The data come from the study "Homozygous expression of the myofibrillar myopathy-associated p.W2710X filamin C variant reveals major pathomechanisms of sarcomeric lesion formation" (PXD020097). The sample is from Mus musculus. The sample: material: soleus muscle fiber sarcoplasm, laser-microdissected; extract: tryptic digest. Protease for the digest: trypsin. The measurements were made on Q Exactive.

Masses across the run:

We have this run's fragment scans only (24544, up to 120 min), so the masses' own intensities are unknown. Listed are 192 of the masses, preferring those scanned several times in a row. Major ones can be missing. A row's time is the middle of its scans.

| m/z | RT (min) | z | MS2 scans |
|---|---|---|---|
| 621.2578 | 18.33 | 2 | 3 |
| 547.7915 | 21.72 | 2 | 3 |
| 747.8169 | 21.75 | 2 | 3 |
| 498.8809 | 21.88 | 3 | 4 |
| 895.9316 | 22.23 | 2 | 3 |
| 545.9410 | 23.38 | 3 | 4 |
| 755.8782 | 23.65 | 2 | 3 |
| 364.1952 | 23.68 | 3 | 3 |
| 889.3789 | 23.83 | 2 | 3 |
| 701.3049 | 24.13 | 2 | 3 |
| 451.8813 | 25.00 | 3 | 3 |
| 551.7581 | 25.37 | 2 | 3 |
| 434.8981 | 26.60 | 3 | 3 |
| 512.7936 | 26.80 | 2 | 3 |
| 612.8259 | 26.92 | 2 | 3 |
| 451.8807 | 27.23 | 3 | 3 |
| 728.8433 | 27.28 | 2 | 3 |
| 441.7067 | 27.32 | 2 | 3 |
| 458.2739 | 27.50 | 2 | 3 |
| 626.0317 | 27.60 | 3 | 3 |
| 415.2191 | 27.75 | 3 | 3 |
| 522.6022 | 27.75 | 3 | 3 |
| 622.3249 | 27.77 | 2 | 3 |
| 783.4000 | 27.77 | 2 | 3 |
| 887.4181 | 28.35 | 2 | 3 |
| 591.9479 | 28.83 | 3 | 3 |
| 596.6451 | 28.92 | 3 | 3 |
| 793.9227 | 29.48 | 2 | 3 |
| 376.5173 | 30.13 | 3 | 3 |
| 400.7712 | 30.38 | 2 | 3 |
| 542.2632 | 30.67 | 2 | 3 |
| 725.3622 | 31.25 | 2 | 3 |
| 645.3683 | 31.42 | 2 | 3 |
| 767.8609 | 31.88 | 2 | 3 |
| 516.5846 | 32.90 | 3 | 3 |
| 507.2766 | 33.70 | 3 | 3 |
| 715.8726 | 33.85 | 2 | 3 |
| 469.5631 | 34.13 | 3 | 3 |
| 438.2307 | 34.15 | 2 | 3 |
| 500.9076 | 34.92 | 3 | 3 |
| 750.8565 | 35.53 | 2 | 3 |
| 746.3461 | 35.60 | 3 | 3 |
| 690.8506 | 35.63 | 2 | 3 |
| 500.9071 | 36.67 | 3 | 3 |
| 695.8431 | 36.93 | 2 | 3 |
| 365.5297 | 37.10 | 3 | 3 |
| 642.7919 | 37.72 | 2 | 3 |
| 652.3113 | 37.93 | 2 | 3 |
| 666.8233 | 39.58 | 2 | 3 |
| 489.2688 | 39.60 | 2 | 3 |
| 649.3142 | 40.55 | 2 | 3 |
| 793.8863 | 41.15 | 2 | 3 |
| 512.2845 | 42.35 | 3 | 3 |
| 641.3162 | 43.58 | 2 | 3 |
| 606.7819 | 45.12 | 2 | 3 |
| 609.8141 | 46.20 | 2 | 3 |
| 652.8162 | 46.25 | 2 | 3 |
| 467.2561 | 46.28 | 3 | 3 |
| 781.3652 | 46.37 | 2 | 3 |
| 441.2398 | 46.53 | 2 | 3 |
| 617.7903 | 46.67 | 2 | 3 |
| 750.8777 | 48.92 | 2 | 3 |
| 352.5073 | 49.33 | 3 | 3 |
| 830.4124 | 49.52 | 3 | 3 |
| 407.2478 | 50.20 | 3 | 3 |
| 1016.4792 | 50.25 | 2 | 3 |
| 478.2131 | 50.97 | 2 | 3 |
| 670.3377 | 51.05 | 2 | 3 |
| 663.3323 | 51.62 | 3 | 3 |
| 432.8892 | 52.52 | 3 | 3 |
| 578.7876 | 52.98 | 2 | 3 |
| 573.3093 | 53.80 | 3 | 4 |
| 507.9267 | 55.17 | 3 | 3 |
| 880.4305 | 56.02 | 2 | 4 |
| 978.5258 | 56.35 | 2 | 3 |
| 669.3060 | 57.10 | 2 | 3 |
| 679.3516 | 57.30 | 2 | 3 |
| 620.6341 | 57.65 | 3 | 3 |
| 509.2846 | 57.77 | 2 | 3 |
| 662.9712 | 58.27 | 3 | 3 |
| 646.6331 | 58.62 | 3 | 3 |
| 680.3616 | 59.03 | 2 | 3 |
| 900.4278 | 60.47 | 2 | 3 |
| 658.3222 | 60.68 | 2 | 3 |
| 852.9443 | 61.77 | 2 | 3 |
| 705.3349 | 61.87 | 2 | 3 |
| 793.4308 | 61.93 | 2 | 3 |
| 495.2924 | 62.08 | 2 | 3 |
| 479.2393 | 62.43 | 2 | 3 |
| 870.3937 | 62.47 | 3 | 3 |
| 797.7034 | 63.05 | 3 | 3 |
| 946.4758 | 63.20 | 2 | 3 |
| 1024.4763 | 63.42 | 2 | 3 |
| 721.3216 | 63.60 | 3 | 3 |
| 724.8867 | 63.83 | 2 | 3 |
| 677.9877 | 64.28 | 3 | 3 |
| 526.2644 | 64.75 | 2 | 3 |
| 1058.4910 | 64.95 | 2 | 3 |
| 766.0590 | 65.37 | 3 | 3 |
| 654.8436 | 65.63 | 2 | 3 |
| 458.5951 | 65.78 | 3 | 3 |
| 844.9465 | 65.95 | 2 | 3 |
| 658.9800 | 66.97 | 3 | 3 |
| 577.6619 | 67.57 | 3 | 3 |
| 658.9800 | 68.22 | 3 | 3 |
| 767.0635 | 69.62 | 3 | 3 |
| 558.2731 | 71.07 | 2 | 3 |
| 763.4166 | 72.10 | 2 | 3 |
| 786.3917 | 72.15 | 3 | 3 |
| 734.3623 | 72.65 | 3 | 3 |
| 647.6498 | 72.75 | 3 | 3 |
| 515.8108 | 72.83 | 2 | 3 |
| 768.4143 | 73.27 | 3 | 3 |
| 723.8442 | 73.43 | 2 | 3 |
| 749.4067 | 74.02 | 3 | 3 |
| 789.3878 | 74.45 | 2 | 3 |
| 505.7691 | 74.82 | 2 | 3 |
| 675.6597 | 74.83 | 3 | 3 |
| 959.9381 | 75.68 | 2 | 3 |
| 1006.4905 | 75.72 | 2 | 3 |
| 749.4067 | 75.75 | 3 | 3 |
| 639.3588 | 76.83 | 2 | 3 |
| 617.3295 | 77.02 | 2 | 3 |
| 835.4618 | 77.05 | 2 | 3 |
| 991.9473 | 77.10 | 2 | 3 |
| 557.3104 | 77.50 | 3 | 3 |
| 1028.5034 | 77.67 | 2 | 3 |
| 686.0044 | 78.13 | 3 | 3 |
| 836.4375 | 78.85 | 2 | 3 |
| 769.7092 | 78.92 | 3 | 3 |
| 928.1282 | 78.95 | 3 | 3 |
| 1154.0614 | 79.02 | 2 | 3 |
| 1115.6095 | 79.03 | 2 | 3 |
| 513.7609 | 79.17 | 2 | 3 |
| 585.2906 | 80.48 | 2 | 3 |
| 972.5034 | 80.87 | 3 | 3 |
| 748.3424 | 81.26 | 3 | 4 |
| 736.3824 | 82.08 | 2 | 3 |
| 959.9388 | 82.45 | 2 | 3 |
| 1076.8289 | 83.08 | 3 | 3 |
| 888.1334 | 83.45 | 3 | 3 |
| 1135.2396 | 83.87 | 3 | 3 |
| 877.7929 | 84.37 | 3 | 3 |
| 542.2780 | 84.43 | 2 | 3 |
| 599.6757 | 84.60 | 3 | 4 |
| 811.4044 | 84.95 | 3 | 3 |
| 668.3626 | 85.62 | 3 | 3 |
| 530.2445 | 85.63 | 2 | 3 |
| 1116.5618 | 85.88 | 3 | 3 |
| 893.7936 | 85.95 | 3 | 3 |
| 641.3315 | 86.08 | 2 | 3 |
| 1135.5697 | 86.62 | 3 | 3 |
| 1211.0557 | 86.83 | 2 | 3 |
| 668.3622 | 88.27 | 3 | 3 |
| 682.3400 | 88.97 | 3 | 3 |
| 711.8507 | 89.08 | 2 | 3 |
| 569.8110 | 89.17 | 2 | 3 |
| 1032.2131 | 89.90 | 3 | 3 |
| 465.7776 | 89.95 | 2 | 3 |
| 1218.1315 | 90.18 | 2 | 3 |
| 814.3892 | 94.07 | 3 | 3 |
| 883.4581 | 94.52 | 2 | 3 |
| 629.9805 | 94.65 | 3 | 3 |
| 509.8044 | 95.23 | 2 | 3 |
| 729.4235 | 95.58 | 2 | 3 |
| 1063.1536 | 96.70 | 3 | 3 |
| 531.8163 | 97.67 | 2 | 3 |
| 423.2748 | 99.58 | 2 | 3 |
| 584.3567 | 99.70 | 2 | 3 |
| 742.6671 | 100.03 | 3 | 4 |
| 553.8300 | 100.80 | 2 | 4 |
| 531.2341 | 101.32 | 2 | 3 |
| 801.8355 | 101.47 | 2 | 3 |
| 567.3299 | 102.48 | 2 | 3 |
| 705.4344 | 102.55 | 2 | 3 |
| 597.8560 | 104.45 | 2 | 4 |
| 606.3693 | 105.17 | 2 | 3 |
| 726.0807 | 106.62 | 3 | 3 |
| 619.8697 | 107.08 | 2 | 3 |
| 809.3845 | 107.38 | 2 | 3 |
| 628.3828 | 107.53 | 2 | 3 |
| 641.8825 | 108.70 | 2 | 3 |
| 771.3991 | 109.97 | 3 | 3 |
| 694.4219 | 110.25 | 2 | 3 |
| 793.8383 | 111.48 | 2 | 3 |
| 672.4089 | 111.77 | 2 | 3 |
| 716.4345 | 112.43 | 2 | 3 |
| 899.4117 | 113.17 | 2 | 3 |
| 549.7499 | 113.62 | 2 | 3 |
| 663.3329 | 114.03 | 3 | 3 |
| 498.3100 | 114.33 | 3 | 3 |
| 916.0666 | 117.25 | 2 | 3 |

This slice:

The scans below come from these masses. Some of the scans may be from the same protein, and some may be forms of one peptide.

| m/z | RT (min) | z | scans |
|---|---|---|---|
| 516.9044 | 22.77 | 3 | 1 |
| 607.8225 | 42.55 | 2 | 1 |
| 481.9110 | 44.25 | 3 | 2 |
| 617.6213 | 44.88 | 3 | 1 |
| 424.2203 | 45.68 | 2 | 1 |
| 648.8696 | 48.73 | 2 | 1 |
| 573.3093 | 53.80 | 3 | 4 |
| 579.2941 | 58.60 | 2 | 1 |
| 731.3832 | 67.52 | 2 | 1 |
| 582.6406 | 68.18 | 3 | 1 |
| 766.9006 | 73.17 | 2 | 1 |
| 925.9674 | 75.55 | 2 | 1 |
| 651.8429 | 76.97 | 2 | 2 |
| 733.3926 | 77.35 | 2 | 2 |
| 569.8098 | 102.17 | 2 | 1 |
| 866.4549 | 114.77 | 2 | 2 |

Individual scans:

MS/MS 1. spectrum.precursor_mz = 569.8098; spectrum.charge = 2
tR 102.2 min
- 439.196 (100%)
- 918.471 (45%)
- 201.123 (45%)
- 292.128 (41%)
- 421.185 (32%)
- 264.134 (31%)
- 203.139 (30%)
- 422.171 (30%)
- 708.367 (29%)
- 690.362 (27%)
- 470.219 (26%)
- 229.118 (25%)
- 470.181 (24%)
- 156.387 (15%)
Interpretation: QYFIGVLDIA (likely)
From: Myosin-7 (Myh7, Q91Z83) (or a close relative), if the peptide is right
Explained peaks:
| m/z | ion |
|---|---|
| 201.123 | LD-28 internal |
| 203.139 | y2 |
| 229.118 | LD internal |
| 264.134 | a2 |
| 292.128 | b2 |
| 421.185 | b3-18 |
| 422.171 | b3-17 |
| 439.196 | b3 |
| 690.362 | b6-18 |
| 708.367 | b6 |
| 918.471 | b8-18 |

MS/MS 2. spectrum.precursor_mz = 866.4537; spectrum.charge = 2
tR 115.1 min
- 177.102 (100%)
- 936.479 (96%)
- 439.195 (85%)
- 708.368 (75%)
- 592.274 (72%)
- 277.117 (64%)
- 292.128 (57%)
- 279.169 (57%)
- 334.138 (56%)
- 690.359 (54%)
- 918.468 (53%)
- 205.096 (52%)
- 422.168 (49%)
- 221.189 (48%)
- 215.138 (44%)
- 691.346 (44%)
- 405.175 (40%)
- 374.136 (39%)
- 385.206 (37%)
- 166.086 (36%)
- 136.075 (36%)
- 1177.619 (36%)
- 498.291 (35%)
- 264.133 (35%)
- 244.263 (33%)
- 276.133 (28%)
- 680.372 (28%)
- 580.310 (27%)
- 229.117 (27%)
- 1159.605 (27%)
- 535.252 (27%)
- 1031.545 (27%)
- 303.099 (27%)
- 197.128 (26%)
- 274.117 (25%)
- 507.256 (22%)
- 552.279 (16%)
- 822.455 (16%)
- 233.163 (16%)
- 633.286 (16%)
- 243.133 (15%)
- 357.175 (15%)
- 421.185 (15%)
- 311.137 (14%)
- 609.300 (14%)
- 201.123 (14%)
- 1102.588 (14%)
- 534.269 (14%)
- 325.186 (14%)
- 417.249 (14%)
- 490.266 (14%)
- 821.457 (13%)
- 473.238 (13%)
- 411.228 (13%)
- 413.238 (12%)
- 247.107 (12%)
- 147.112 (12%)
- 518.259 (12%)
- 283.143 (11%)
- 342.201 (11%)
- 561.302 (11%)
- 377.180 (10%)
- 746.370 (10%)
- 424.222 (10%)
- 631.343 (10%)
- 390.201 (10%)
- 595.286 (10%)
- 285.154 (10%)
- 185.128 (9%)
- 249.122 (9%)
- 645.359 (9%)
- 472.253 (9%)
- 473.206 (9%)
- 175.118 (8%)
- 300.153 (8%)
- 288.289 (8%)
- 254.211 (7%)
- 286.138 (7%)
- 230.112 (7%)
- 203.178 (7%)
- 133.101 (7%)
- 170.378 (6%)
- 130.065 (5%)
Interpretation: QYFIGVLDIAGFEIF (confident)
From: Myosin-7 (Myh7, Q91Z83) (or a close relative)
Explained peaks:
| m/z | ion |
|---|---|
| 136.075 | imm Y |
| 166.086 | y1 |
| 177.102 | GF-28 internal |
| 185.128 | IA internal |
| 201.123 | LD-28 internal |
| 205.096 | GF internal |
| 215.138 | EI-28 internal |
| 229.117 | LD internal |
| 243.133 | EI internal |
| 249.122 | FE-28 internal |
| 264.133 | a2 |
| 274.117 | b2-18 |
| 276.133 | AGF internal |
| 277.117 | FE internal |
| 279.169 | y2 |
| 283.143 | YF-28 internal |
| 292.128 | b2 |
| 300.153 | DIA internal |
| 311.137 | YF internal |
| 334.138 | GFE internal |
| 342.201 | LDI internal |
| 357.175 | DIAG internal |
| 385.206 | GVLD internal |
| 390.201 | y3-18 |
| 405.175 | AGFE internal |
| 413.238 | LDIA internal |
| 417.249 | FIGV internal |
| 421.185 | b3-18 |
| 422.168 | b3-17 |
| 424.222 | YFI internal |
| 439.195 | b3 |
| 534.269 | b4-18 |
| 535.252 | b4-17 |
| 552.279 | b4 |
| 592.274 | b5-17 |
| 609.300 | b5 |
| 680.372 | a6 |
| 690.359 | b6-18 |
| 691.346 | b6-17 |
| 708.368 | b6 |
| 821.457 | b7 |
| 918.468 | b8-18 |
| 936.479 | b8 |
| 1031.545 | b9-18 |
| 1102.588 | b10-18 |
| 1159.605 | b11-18 |
| 1177.619 | b11 |

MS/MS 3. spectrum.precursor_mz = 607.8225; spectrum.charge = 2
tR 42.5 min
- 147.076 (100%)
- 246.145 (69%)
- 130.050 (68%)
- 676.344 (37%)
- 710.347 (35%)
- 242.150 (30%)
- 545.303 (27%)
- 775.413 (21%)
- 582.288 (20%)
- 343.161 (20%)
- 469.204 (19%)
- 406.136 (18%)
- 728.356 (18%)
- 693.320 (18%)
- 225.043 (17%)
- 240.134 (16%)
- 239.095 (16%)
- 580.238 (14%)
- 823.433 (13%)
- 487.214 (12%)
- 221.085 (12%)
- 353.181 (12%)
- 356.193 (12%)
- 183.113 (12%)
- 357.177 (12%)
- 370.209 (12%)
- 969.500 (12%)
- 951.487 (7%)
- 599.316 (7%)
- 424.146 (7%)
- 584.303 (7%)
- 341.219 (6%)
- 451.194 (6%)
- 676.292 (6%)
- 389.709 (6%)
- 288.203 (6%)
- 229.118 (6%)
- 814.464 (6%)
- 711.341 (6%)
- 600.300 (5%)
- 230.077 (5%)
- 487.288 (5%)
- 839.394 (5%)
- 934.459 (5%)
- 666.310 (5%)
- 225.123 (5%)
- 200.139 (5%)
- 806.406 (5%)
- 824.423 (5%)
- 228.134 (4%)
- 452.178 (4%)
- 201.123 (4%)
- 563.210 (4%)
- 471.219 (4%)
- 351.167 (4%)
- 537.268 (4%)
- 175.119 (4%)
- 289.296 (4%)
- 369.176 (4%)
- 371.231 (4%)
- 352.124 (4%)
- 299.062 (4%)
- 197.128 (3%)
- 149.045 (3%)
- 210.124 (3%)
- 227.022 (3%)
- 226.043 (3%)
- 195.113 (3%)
Interpretation: EKNDLQLQVQ (confident)
From: Myosin-7 (Myh7, Q91Z83) (or a close relative)
Explained peaks:
| m/z | ion |
|---|---|
| 130.050 | y1-17 |
| 147.076 | y1 |
| 228.134 | y2-18 |
| 229.118 | y2-17 |
| 230.077 | ND internal |
| 240.134 | b2-18 |
| 242.150 | LQ internal |
| 246.145 | y2 |
| 341.219 | LQV internal |
| 343.161 | NDL internal |
| 356.193 | y3-18 |
| 357.177 | y3-17 |
| 370.209 | QLQ internal |
| 469.204 | b4-18 |
| 471.219 | NDLQ internal |
| 487.214 | b4 |
| 487.288 | y4 |
| 582.288 | b5-18 |
| 600.300 | b5 |
| 710.347 | b6-18 |
| 728.356 | b6 |
| 823.433 | b7-18 |
| 951.487 | b8-18 |
| 969.500 | b8 |

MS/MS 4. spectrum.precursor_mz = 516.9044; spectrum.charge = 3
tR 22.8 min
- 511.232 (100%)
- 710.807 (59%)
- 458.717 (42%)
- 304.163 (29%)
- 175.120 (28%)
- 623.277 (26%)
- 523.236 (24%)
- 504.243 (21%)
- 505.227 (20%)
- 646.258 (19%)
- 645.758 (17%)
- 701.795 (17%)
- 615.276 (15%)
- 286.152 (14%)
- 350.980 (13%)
Interpretation: RVQHELEEAEER with an aluminium ion in place of three protons (+23.958 Da) (unlocalised) (possible)
From: a variant or close relative of Myosin-7 (Myh7, Q91Z83), if the peptide is right
Explained peaks:
| m/z | ion |
|---|---|
| 175.120 | y1 |
| 286.152 | y2-18 |
| 304.163 | y2 |
| 458.717 | b7^2+ |
| 504.243 | y4 |
| 511.232 | parent-17^3+ |
| 523.236 | b8^2+ |
| 615.276 | y5-18 |
| 623.277 | b10^2+ |

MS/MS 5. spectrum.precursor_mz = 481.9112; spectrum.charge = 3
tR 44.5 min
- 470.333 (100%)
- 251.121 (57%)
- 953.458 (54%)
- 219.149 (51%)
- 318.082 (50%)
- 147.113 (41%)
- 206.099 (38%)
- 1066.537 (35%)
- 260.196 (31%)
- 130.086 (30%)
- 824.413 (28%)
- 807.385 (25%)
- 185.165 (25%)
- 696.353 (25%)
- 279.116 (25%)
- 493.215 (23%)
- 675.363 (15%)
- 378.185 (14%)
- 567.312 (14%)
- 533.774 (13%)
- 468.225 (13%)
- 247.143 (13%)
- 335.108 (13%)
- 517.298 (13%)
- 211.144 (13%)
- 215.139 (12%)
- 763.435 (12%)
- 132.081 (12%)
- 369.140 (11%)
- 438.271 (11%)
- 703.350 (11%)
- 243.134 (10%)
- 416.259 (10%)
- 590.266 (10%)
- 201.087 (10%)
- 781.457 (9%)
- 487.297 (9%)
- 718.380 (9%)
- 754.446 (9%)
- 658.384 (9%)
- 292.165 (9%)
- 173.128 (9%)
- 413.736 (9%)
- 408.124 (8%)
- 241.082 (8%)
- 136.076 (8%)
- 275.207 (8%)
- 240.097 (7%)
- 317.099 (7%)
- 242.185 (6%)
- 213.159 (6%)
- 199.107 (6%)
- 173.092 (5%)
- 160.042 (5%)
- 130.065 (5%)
Interpretation: MFVLEQEEYKK (confident)
From: Myosin-7 (Myh7, Q91Z83) (or a close relative)
Explained peaks:
| m/z | ion |
|---|---|
| 130.086 | y1-17 |
| 136.076 | imm Y |
| 147.113 | y1 |
| 251.121 | a2 |
| 275.207 | y2 |
| 279.116 | b2 |
| 378.185 | b3 |
| 438.271 | y3 |
| 468.225 | y7-18^2+ |
| 533.774 | y8^2+ |
| 567.312 | y4 |
| 696.353 | y5 |
| 807.385 | y6-17 |
| 824.413 | y6 |
| 953.458 | y7 |
| 1066.537 | y8 |

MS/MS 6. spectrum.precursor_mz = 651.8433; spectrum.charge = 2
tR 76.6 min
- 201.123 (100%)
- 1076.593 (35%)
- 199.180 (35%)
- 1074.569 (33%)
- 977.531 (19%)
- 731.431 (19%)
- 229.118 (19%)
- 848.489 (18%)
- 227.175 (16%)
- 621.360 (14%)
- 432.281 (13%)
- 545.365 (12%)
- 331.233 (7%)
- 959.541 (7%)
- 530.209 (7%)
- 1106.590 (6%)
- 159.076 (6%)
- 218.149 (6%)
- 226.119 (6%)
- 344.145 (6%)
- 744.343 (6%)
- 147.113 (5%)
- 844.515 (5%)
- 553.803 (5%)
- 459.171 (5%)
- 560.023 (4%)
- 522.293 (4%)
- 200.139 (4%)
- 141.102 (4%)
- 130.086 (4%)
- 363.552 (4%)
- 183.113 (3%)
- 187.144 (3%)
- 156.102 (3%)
Interpretation: DIDDLE[Carbamidomethyl]LTLAK (probable)
From: Myosin-7 (Myh7, Q91Z83) (or a close relative)
Explained peaks:
| m/z | ion |
|---|---|
| 130.086 | y1-17 |
| 147.113 | y1 |
| 200.139 | y2-18 |
| 201.123 | a2 |
| 218.149 | y2 |
| 229.118 | b2 |
| 331.233 | y3 |
| 344.145 | b3 |
| 432.281 | y4 |
| 459.171 | b4 |
| 530.209 | DDLE[Carbamidomethyl] internal |
| 545.365 | y5 |
| 731.431 | y6 |
| 844.515 | y7 |
| 959.541 | y8 |
| 1074.569 | y9 |

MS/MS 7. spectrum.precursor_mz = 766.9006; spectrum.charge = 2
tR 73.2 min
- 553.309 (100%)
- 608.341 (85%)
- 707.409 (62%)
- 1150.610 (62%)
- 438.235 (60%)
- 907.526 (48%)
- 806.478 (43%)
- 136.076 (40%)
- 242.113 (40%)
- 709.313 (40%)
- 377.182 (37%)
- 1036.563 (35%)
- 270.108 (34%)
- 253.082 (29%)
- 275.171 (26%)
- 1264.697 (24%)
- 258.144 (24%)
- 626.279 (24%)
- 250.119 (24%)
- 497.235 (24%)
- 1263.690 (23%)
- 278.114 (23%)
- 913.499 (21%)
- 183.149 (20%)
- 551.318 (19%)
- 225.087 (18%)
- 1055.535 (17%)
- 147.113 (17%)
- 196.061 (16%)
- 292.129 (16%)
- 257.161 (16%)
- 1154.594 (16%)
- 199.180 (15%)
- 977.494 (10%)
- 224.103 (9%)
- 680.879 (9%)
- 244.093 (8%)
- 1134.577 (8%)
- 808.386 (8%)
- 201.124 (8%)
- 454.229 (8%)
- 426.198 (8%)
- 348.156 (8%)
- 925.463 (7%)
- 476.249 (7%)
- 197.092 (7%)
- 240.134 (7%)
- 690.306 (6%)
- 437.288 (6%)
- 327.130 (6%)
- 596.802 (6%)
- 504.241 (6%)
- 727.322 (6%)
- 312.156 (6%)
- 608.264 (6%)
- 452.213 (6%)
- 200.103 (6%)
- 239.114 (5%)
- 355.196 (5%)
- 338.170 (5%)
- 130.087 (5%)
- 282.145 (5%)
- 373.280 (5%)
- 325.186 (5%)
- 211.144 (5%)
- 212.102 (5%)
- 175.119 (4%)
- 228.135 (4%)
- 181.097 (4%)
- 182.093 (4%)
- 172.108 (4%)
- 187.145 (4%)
Interpretation: [Carbamidomethyl]-DPLNETVVGLYQK (likely); alternatively D[Carbamidomethyl]PLNETVVGLYQK (unlikely)
The site of the modification is ambiguous.
From: Myosin-7 (Myh7, Q91Z83) (or a close relative)
Explained peaks (best match):
| m/z | ion |
|---|---|
| 130.087 | y1-17 |
| 136.076 | imm Y |
| 147.113 | y1 |
| 183.149 | PL-28 internal |
| 201.124 | TV internal |
| 211.144 | PL internal |
| 228.135 | LN internal |
| 242.113 | a2 |
| 244.093 | NE internal |
| 257.161 | y2-18 |
| 258.144 | y2-17 |
| 270.108 | b2 |
| 275.171 | y2 |
| 292.129 | YQ internal |
| 325.186 | PLN internal |
| 355.196 | a3 |
| 438.235 | y3 |
| 454.229 | PLNE internal |
| 497.235 | b4 |
| 551.318 | y4 |
| 608.264 | b5-18 |
| 608.341 | y5 |
| 626.279 | b5 |
| 680.879 | y12^2+ |
| 707.409 | y6 |
| 709.313 | b6-18 |
| 727.322 | b6 |
| 806.478 | y7 |
| 808.386 | b7-18 |
| 907.526 | y8 |
| 925.463 | b8 |
| 1036.563 | y9 |
| 1150.610 | y10 |
| 1263.690 | y11 |
| 1264.697 | y11 isotope |

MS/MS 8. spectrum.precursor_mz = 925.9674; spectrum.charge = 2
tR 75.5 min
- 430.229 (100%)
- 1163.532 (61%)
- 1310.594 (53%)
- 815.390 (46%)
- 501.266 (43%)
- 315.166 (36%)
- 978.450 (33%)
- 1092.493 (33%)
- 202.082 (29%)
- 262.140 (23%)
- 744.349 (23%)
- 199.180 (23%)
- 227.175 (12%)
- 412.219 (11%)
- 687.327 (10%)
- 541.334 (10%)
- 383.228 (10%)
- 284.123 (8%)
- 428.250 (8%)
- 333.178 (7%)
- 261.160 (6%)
Interpretation: LLSNLFANYAGADAPADK (confident)
From: Myosin-7 (Myh7, Q91Z83)
Explained peaks:
| m/z | ion |
|---|---|
| 199.180 | a2 |
| 202.082 | SN internal |
| 227.175 | b2 |
| 261.160 | LF internal |
| 262.140 | y2 |
| 284.123 | DAP internal |
| 315.166 | y3-18 |
| 333.178 | y3 |
| 412.219 | y4-18 |
| 428.250 | b4 |
| 430.229 | y4 |
| 501.266 | y5 |
| 541.334 | b5 |
| 687.327 | y7 |
| 744.349 | y8 |
| 815.390 | y9 |
| 978.450 | y10 |
| 1092.493 | y11 |
| 1163.532 | y12 |
| 1310.594 | y13 |

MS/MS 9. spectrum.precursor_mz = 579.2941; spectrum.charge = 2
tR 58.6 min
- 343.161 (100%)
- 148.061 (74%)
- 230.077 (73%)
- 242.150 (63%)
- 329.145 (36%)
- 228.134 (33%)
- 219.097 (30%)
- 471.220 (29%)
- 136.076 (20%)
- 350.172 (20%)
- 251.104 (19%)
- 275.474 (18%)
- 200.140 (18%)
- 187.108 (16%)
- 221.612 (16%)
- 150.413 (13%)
Interpretation: NDLQLQVQAE (confident)
From: Myosin-7 (Myh7, Q91Z83) (or a close relative)
Explained peaks:
| m/z | ion |
|---|---|
| 148.061 | y1 |
| 200.140 | QV-28 internal |
| 219.097 | y2 |
| 228.134 | QV internal |
| 230.077 | b2 |
| 242.150 | LQ internal |
| 329.145 | y3-18 |
| 343.161 | b3 |
| 471.220 | b4 |

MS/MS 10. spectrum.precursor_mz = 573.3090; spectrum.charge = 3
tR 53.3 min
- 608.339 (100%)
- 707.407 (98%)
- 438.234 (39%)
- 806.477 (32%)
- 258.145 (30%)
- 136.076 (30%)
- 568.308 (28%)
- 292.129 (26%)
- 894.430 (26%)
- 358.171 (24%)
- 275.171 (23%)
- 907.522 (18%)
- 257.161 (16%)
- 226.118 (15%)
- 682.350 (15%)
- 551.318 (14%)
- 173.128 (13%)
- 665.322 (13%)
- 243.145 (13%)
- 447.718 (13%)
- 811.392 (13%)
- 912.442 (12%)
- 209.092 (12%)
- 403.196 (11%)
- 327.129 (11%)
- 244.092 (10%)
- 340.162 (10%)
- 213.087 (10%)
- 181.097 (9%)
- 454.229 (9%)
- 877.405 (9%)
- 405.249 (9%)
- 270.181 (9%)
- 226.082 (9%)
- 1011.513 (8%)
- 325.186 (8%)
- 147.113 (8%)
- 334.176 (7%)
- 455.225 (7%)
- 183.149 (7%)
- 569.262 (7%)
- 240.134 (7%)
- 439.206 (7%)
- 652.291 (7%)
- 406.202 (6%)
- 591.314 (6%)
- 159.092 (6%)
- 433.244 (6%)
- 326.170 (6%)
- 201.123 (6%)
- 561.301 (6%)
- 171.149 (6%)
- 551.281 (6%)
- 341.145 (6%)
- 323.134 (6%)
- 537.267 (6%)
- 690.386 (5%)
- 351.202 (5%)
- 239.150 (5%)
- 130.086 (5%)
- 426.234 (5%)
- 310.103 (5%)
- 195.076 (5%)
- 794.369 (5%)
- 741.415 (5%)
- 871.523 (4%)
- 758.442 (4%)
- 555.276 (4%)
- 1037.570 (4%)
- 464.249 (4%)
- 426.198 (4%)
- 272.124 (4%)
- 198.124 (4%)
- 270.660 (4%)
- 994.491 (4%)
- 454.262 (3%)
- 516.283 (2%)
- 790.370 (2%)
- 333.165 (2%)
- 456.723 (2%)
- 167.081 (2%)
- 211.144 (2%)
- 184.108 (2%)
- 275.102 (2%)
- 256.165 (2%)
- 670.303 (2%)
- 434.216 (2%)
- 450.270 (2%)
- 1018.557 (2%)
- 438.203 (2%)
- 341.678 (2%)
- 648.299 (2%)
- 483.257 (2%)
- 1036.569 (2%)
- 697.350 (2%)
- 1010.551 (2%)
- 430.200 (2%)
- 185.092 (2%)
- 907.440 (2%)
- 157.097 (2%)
Interpretation: NKDPLNETVVGLYQK (confident)
From: Myosin-7 (Myh7, Q91Z83) (or a close relative)
Explained peaks:
| m/z | ion |
|---|---|
| 130.086 | y1-17 |
| 136.076 | imm Y |
| 147.113 | y1 |
| 157.097 | VG internal |
| 173.128 | TV-28 internal |
| 183.149 | PL-28 internal |
| 185.092 | DP-28 internal |
| 201.123 | TV internal |
| 211.144 | PL internal |
| 213.087 | DP internal |
| 226.082 | NE-18 internal |
| 226.118 | b2-17 |
| 243.145 | b2 |
| 244.092 | NE internal |
| 256.165 | VVG internal |
| 257.161 | y2-18 |
| 258.145 | y2-17 |
| 270.181 | VGL internal |
| 275.171 | y2 |
| 292.129 | YQ internal |
| 325.186 | PLN internal |
| 326.170 | DPL internal |
| 333.165 | b6-17^2+ |
| 334.176 | GLY internal |
| 340.162 | b3-18 |
| 341.145 | b3-17 |
| 341.678 | b6^2+ |
| 358.171 | b3 |
| 406.202 | b7^2+ |
| 433.244 | VGLY internal |
| 438.234 | y3 |
| 447.718 | b8-18^2+ |
| 454.229 | PLNE internal |
| 454.262 | y8^2+ |
| 455.225 | b4 |
| 456.723 | b8^2+ |
| 551.281 | b5-17 |
| 551.318 | y4 |
| 555.276 | PLNET internal |
| 568.308 | b5 |
| 591.314 | y5-17 |
| 608.339 | y5 |
| 665.322 | b6-17 |
| 682.350 | b6 |
| 690.386 | y6-17 |
| 707.407 | y6 |
| 794.369 | b7-17 |
| 806.477 | y7 |
| 811.392 | b7 |
| 894.430 | b8-18 |
| 907.522 | y8 |
| 912.442 | b8 |
| 994.491 | b9-17 |
| 1011.513 | b9 |
| 1018.557 | y9-18 |
| 1036.569 | y9 |

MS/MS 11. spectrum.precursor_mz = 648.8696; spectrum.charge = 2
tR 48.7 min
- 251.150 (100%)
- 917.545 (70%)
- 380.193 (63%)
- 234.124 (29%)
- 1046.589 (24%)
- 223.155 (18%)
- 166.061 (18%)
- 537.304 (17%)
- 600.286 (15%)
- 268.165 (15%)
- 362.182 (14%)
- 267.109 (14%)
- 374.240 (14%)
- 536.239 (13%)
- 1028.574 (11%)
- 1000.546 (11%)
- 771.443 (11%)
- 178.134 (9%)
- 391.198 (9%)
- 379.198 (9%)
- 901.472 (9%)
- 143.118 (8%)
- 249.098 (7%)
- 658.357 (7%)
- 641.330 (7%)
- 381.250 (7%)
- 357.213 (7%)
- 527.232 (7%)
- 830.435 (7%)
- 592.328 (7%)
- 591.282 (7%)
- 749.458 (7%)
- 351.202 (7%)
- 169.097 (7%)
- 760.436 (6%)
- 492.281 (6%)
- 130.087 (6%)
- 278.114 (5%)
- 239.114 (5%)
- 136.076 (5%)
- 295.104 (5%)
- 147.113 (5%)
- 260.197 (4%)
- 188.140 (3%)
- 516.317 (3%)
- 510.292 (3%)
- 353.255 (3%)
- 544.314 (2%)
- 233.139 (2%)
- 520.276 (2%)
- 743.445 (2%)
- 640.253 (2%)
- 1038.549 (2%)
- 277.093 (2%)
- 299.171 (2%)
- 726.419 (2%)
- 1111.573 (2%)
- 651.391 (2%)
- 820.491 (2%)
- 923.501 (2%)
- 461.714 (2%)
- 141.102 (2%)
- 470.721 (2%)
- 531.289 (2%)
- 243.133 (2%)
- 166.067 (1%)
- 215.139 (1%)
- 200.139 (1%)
Interpretation: LHEPAVLYNLK (confident)
From: Myosin-7 (Myh7, Q91Z83) (or a close relative)
Explained peaks:
| m/z | ion |
|---|---|
| 130.087 | y1-17 |
| 136.076 | imm Y |
| 141.102 | PA-28 internal |
| 147.113 | y1 |
| 169.097 | PA internal |
| 223.155 | a2 |
| 233.139 | b2-18 |
| 239.114 | HE-28 internal |
| 249.098 | HE-18 internal |
| 251.150 | b2 |
| 260.197 | y2 |
| 267.109 | HE internal |
| 268.165 | PAV internal |
| 278.114 | YN internal |
| 357.213 | y3-17 |
| 362.182 | b3-18 |
| 374.240 | y3 |
| 380.193 | b3 |
| 381.250 | PAVL internal |
| 391.198 | LYN internal |
| 520.276 | y4-17 |
| 537.304 | y4 |
| 544.314 | PAVLY internal |
| 592.328 | y10^2+ |
| 658.357 | PAVLYN internal |
| 749.458 | y6 |
| 760.436 | b7 |
| 820.491 | y7 |
| 917.545 | y8 |
| 923.501 | b8 |
| 1028.574 | y9-18 |
| 1046.589 | y9 |

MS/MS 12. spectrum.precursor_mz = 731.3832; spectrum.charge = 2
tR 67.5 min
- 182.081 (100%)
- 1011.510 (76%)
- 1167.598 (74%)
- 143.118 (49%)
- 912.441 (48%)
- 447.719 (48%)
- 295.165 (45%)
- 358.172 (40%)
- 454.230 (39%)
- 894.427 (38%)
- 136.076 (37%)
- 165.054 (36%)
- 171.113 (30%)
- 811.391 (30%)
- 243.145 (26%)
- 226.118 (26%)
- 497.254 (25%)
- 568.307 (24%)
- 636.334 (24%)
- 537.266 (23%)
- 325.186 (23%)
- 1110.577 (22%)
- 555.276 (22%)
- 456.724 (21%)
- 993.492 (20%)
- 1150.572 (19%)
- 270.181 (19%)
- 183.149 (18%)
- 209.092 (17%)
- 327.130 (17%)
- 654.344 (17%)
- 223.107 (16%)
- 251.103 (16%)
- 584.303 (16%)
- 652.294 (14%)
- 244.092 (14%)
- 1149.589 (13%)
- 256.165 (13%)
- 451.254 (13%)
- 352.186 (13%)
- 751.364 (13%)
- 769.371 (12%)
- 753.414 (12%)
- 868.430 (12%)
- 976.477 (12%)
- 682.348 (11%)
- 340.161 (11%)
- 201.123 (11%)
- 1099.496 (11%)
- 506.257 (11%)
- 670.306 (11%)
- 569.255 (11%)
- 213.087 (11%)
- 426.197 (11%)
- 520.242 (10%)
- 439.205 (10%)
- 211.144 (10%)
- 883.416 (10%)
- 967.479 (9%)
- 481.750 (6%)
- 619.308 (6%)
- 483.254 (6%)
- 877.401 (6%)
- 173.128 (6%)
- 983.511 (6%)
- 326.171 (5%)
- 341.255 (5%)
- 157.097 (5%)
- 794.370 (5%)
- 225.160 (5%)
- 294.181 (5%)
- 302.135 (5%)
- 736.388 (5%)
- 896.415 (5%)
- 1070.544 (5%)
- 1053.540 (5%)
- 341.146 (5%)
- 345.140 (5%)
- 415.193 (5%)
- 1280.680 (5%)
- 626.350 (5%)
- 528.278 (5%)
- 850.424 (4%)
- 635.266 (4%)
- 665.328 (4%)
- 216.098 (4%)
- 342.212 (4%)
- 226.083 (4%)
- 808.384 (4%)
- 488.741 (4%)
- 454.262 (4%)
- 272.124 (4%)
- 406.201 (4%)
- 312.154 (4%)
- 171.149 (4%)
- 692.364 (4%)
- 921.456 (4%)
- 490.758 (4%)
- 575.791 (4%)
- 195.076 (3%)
Against scan 10, this peptide measures about 256.15 Da lighter. The peaks in common include scan 10's b3, b5, b6, b7, b7^2+, b8, b8^2+ and b9. Moved by the same mass: that scan's y3 to 182.081 (y1 here), y4 to 295.165 (y2 here), y5 to 352.186 (y3 here), y6 to 451.254 (y4 here).
Interpretation: NKDPLNETVVGLY (confident)
From: Myosin-7 (Myh7, Q91Z83) (or a close relative)
Explained peaks:
| m/z | ion |
|---|---|
| 136.076 | imm Y |
| 143.118 | GL-28 internal |
| 157.097 | VG internal |
| 171.113 | GL internal |
| 173.128 | TV-28 internal |
| 182.081 | y1 |
| 183.149 | PL-28 internal |
| 201.123 | TV internal |
| 211.144 | PL internal |
| 213.087 | DP internal |
| 216.098 | NE-28 internal |
| 226.083 | NE-18 internal |
| 226.118 | b2-17 |
| 243.145 | b2 |
| 244.092 | NE internal |
| 256.165 | VVG internal |
| 270.181 | VGL internal |
| 295.165 | y2 |
| 325.186 | PLN internal |
| 326.171 | DPL internal |
| 327.130 | NET-18 internal |
| 340.161 | b3-18 |
| 341.146 | b3-17 |
| 345.140 | NET internal |
| 352.186 | y3 |
| 358.172 | b3 |
| 406.201 | b7^2+ |
| 447.719 | b8-18^2+ |
| 451.254 | y4 |
| 454.230 | PLNE internal |
| 454.262 | KDPL internal |
| 456.724 | b8^2+ |
| 497.254 | b9-18^2+ |
| 506.257 | b9^2+ |
| 555.276 | PLNET internal |
| 568.307 | b5 |
| 575.791 | b11-17^2+ |
| 584.303 | b11^2+ |
| 654.344 | PLNETV internal |
| 665.328 | b6-17 |
| 682.348 | b6 |
| 794.370 | b7-17 |
| 811.391 | b7 |
| 894.427 | b8-18 |
| 912.441 | b8 |
| 983.511 | a9 |
| 993.492 | b9-18 |
| 1011.510 | b9 |
| 1110.577 | b10 |
| 1149.589 | b11-18 |
| 1150.572 | b11-17 |
| 1167.598 | b11 |
| 1280.680 | b12 |

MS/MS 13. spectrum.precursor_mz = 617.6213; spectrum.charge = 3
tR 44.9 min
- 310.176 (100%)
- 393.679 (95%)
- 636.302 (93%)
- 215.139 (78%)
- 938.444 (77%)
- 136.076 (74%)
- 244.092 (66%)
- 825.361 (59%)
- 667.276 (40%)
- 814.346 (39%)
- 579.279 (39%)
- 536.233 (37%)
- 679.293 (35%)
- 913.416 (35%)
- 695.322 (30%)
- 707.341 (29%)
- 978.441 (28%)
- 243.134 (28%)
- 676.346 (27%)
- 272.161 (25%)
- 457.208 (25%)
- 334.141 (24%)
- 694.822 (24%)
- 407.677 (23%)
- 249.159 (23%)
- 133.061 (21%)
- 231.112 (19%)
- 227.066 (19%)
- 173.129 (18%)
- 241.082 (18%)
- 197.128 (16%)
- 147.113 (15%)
Interpretation: FNHHMFVLEQEEYK (confident)
From: Myosin-7 (Myh7, Q91Z83) (or a close relative)
Explained peaks:
| m/z | ion |
|---|---|
| 136.076 | imm Y |
| 147.113 | y1 |
| 215.139 | LE-28 internal |
| 243.134 | LE internal |
| 310.176 | y2 |
| 334.141 | b5^2+ |
| 407.677 | b6^2+ |
| 457.208 | b7^2+ |
| 536.233 | b4 |
| 667.276 | b5 |
| 679.293 | y5-17 |
| 814.346 | b6 |
| 825.361 | y6 |
| 913.416 | b7 |
| 938.444 | y7 |

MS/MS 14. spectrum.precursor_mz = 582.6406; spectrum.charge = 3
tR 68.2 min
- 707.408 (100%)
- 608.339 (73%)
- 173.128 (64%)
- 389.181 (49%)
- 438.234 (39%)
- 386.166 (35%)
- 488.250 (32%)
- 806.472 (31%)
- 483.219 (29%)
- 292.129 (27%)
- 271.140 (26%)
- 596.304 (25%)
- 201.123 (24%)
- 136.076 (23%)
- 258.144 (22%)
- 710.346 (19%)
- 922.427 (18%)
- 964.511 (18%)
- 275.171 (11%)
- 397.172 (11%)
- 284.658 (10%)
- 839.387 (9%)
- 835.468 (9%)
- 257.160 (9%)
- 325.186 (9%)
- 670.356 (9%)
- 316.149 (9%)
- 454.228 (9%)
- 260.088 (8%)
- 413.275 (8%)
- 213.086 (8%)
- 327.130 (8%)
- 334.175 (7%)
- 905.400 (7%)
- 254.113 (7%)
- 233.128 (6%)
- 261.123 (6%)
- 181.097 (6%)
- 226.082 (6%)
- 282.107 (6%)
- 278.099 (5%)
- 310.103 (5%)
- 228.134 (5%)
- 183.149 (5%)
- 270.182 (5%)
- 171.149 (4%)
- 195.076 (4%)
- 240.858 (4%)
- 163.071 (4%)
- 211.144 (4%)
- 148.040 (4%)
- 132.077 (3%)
Relative to scan 10, the neutral mass is about 27.99 Da heavier. Shared peaks include scan 10's y2, y3, y5, y6 and y7. Shifted by that mass: scan 10's b2 to 271.140, b3 to 386.166, b4 to 483.219, b5 to 596.304, b6 to 710.346.
Interpretation: [Formyl]-NKDPLNETVVGLYQK (likely); alternatively NK[Formyl]DPLNETVVGLYQK (unlikely)
The site of the modification is ambiguous.
From: Myosin-7 (Myh7, Q91Z83) (or a close relative)
Explained peaks (best match):
| m/z | ion |
|---|---|
| 136.076 | b2^2+ |
| 173.128 | TV-28 internal |
| 183.149 | PL-28 internal |
| 201.123 | TV internal |
| 211.144 | PL internal |
| 213.086 | DP internal |
| 228.134 | LN internal |
| 254.113 | b2-17 |
| 257.160 | y2-18 |
| 258.144 | y2-17 |
| 270.182 | VGL internal |
| 271.140 | b2 |
| 275.171 | y2 |
| 292.129 | YQ internal |
| 325.186 | PLN internal |
| 334.175 | GLY internal |
| 386.166 | b3 |
| 438.234 | y3 |
| 454.228 | PLNE internal |
| 483.219 | b4 |
| 596.304 | b5 |
| 608.339 | y5 |
| 707.408 | y6 |
| 710.346 | b6 |
| 806.472 | y7 |
| 839.387 | b7 |
| 922.427 | b8-18 |

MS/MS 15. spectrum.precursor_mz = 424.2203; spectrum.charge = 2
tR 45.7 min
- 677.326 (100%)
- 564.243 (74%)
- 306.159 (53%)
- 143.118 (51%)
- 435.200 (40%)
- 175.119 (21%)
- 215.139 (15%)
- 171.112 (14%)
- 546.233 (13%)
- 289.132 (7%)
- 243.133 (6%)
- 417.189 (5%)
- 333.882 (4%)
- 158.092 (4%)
Interpretation: GLLEEMR (confident)
From: Myosin-7 (Myh7, Q91Z83) (or a close relative)
Explained peaks:
| m/z | ion |
|---|---|
| 143.118 | a2 |
| 158.092 | y1-17 |
| 171.112 | b2 |
| 175.119 | y1 |
| 215.139 | LE-28 internal |
| 243.133 | LE internal |
| 289.132 | y2-17 |
| 306.159 | y2 |
| 417.189 | y3-18 |
| 435.200 | y3 |
| 546.233 | y4-18 |
| 564.243 | y4 |
| 677.326 | y5 |

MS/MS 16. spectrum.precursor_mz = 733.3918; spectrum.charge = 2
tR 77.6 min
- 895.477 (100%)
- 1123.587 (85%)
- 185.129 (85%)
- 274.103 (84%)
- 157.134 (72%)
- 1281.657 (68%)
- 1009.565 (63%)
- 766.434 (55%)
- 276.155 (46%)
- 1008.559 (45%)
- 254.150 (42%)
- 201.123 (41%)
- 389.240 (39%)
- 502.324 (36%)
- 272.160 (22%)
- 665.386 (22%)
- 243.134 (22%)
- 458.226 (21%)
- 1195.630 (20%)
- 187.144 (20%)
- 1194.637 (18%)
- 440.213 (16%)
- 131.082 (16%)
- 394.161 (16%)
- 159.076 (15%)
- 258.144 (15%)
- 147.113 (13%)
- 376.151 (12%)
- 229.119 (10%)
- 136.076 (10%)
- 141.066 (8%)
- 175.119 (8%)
Interpretation: LASADIETYLLEK (confident)
From: Myosin-7 (Myh7, Q91Z83) (or a close relative)
Explained peaks:
| m/z | ion |
|---|---|
| 131.082 | AS-28 internal |
| 136.076 | imm Y |
| 141.066 | AS-18 internal |
| 147.113 | y1 |
| 157.134 | a2 |
| 159.076 | AS internal |
| 185.129 | b2 |
| 201.123 | DI-28 internal |
| 229.119 | DI internal |
| 243.134 | IE internal |
| 254.150 | b3-18 |
| 258.144 | y2-18 |
| 272.160 | b3 |
| 274.103 | SAD internal |
| 276.155 | y2 |
| 376.151 | ETY-18 internal |
| 389.240 | y3 |
| 394.161 | ETY internal |
| 440.213 | b5-18 |
| 458.226 | b5 |
| 502.324 | y4 |
| 665.386 | y5 |
| 766.434 | y6 |
| 895.477 | y7 |
| 1008.559 | y8 |
| 1123.587 | y9 |
| 1281.657 | y11 |

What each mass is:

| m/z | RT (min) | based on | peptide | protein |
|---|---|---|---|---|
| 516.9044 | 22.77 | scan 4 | RVQHELEEAEER, carrying an aluminium ion in place of three protons (+23.958 Da) at an undetermined site (only a guess) | a variant or close relative of Myh7, if the peptide is right |
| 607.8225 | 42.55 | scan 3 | EKNDLQLQVQ | Myh7 (or a close relative) |
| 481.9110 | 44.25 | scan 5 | MFVLEQEEYKK | Myh7 (or a close relative) |
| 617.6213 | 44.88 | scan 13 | FNHHMFVLEQEEYK | Myh7 (or a close relative) |
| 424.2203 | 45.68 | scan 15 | GLLEEMR | Myh7 (or a close relative) |
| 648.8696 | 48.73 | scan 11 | LHEPAVLYNLK | Myh7 (or a close relative) |
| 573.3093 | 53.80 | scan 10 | NKDPLNETVVGLYQK | Myh7 (or a close relative) |
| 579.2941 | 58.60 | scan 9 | NDLQLQVQAE | Myh7 (or a close relative) |
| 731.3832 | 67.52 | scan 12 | NKDPLNETVVGLY | Myh7 (or a close relative) |
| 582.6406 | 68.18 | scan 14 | [Formyl]-NKDPLNETVVGLYQK (site uncertain) | Myh7 (or a close relative) |
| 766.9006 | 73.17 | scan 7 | [Carbamidomethyl]-DPLNETVVGLYQK (site uncertain) | Myh7 (or a close relative) |
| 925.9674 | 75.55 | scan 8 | LLSNLFANYAGADAPADK | Myh7 |
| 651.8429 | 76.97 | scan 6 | DIDDLE[Carbamidomethyl]LTLAK | Myh7 (or a close relative) |
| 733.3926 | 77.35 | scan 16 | LASADIETYLLEK | Myh7 (or a close relative) |
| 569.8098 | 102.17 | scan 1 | QYFIGVLDIA (uncertain) | Myh7 (or a close relative), if the peptide is right |
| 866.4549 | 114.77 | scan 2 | QYFIGVLDIAGFEIF | Myh7 (or a close relative) |

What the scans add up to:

- Scans 2, 3, 5, 6, 7, 8, 9, 10, 11, 12, 13, 14, 15 and 16: 13 peptides of Myosin-7 (Myh7, Q91Z83). These scans cover residues 96-106, 258-270, 454-468, 489-503, 597-611, 616-633, 771-777, 883-894 and 953-963 of its 1935 residues. 12 of the peptides could also come from a close relative. Scans 1 and 4 may belong here too.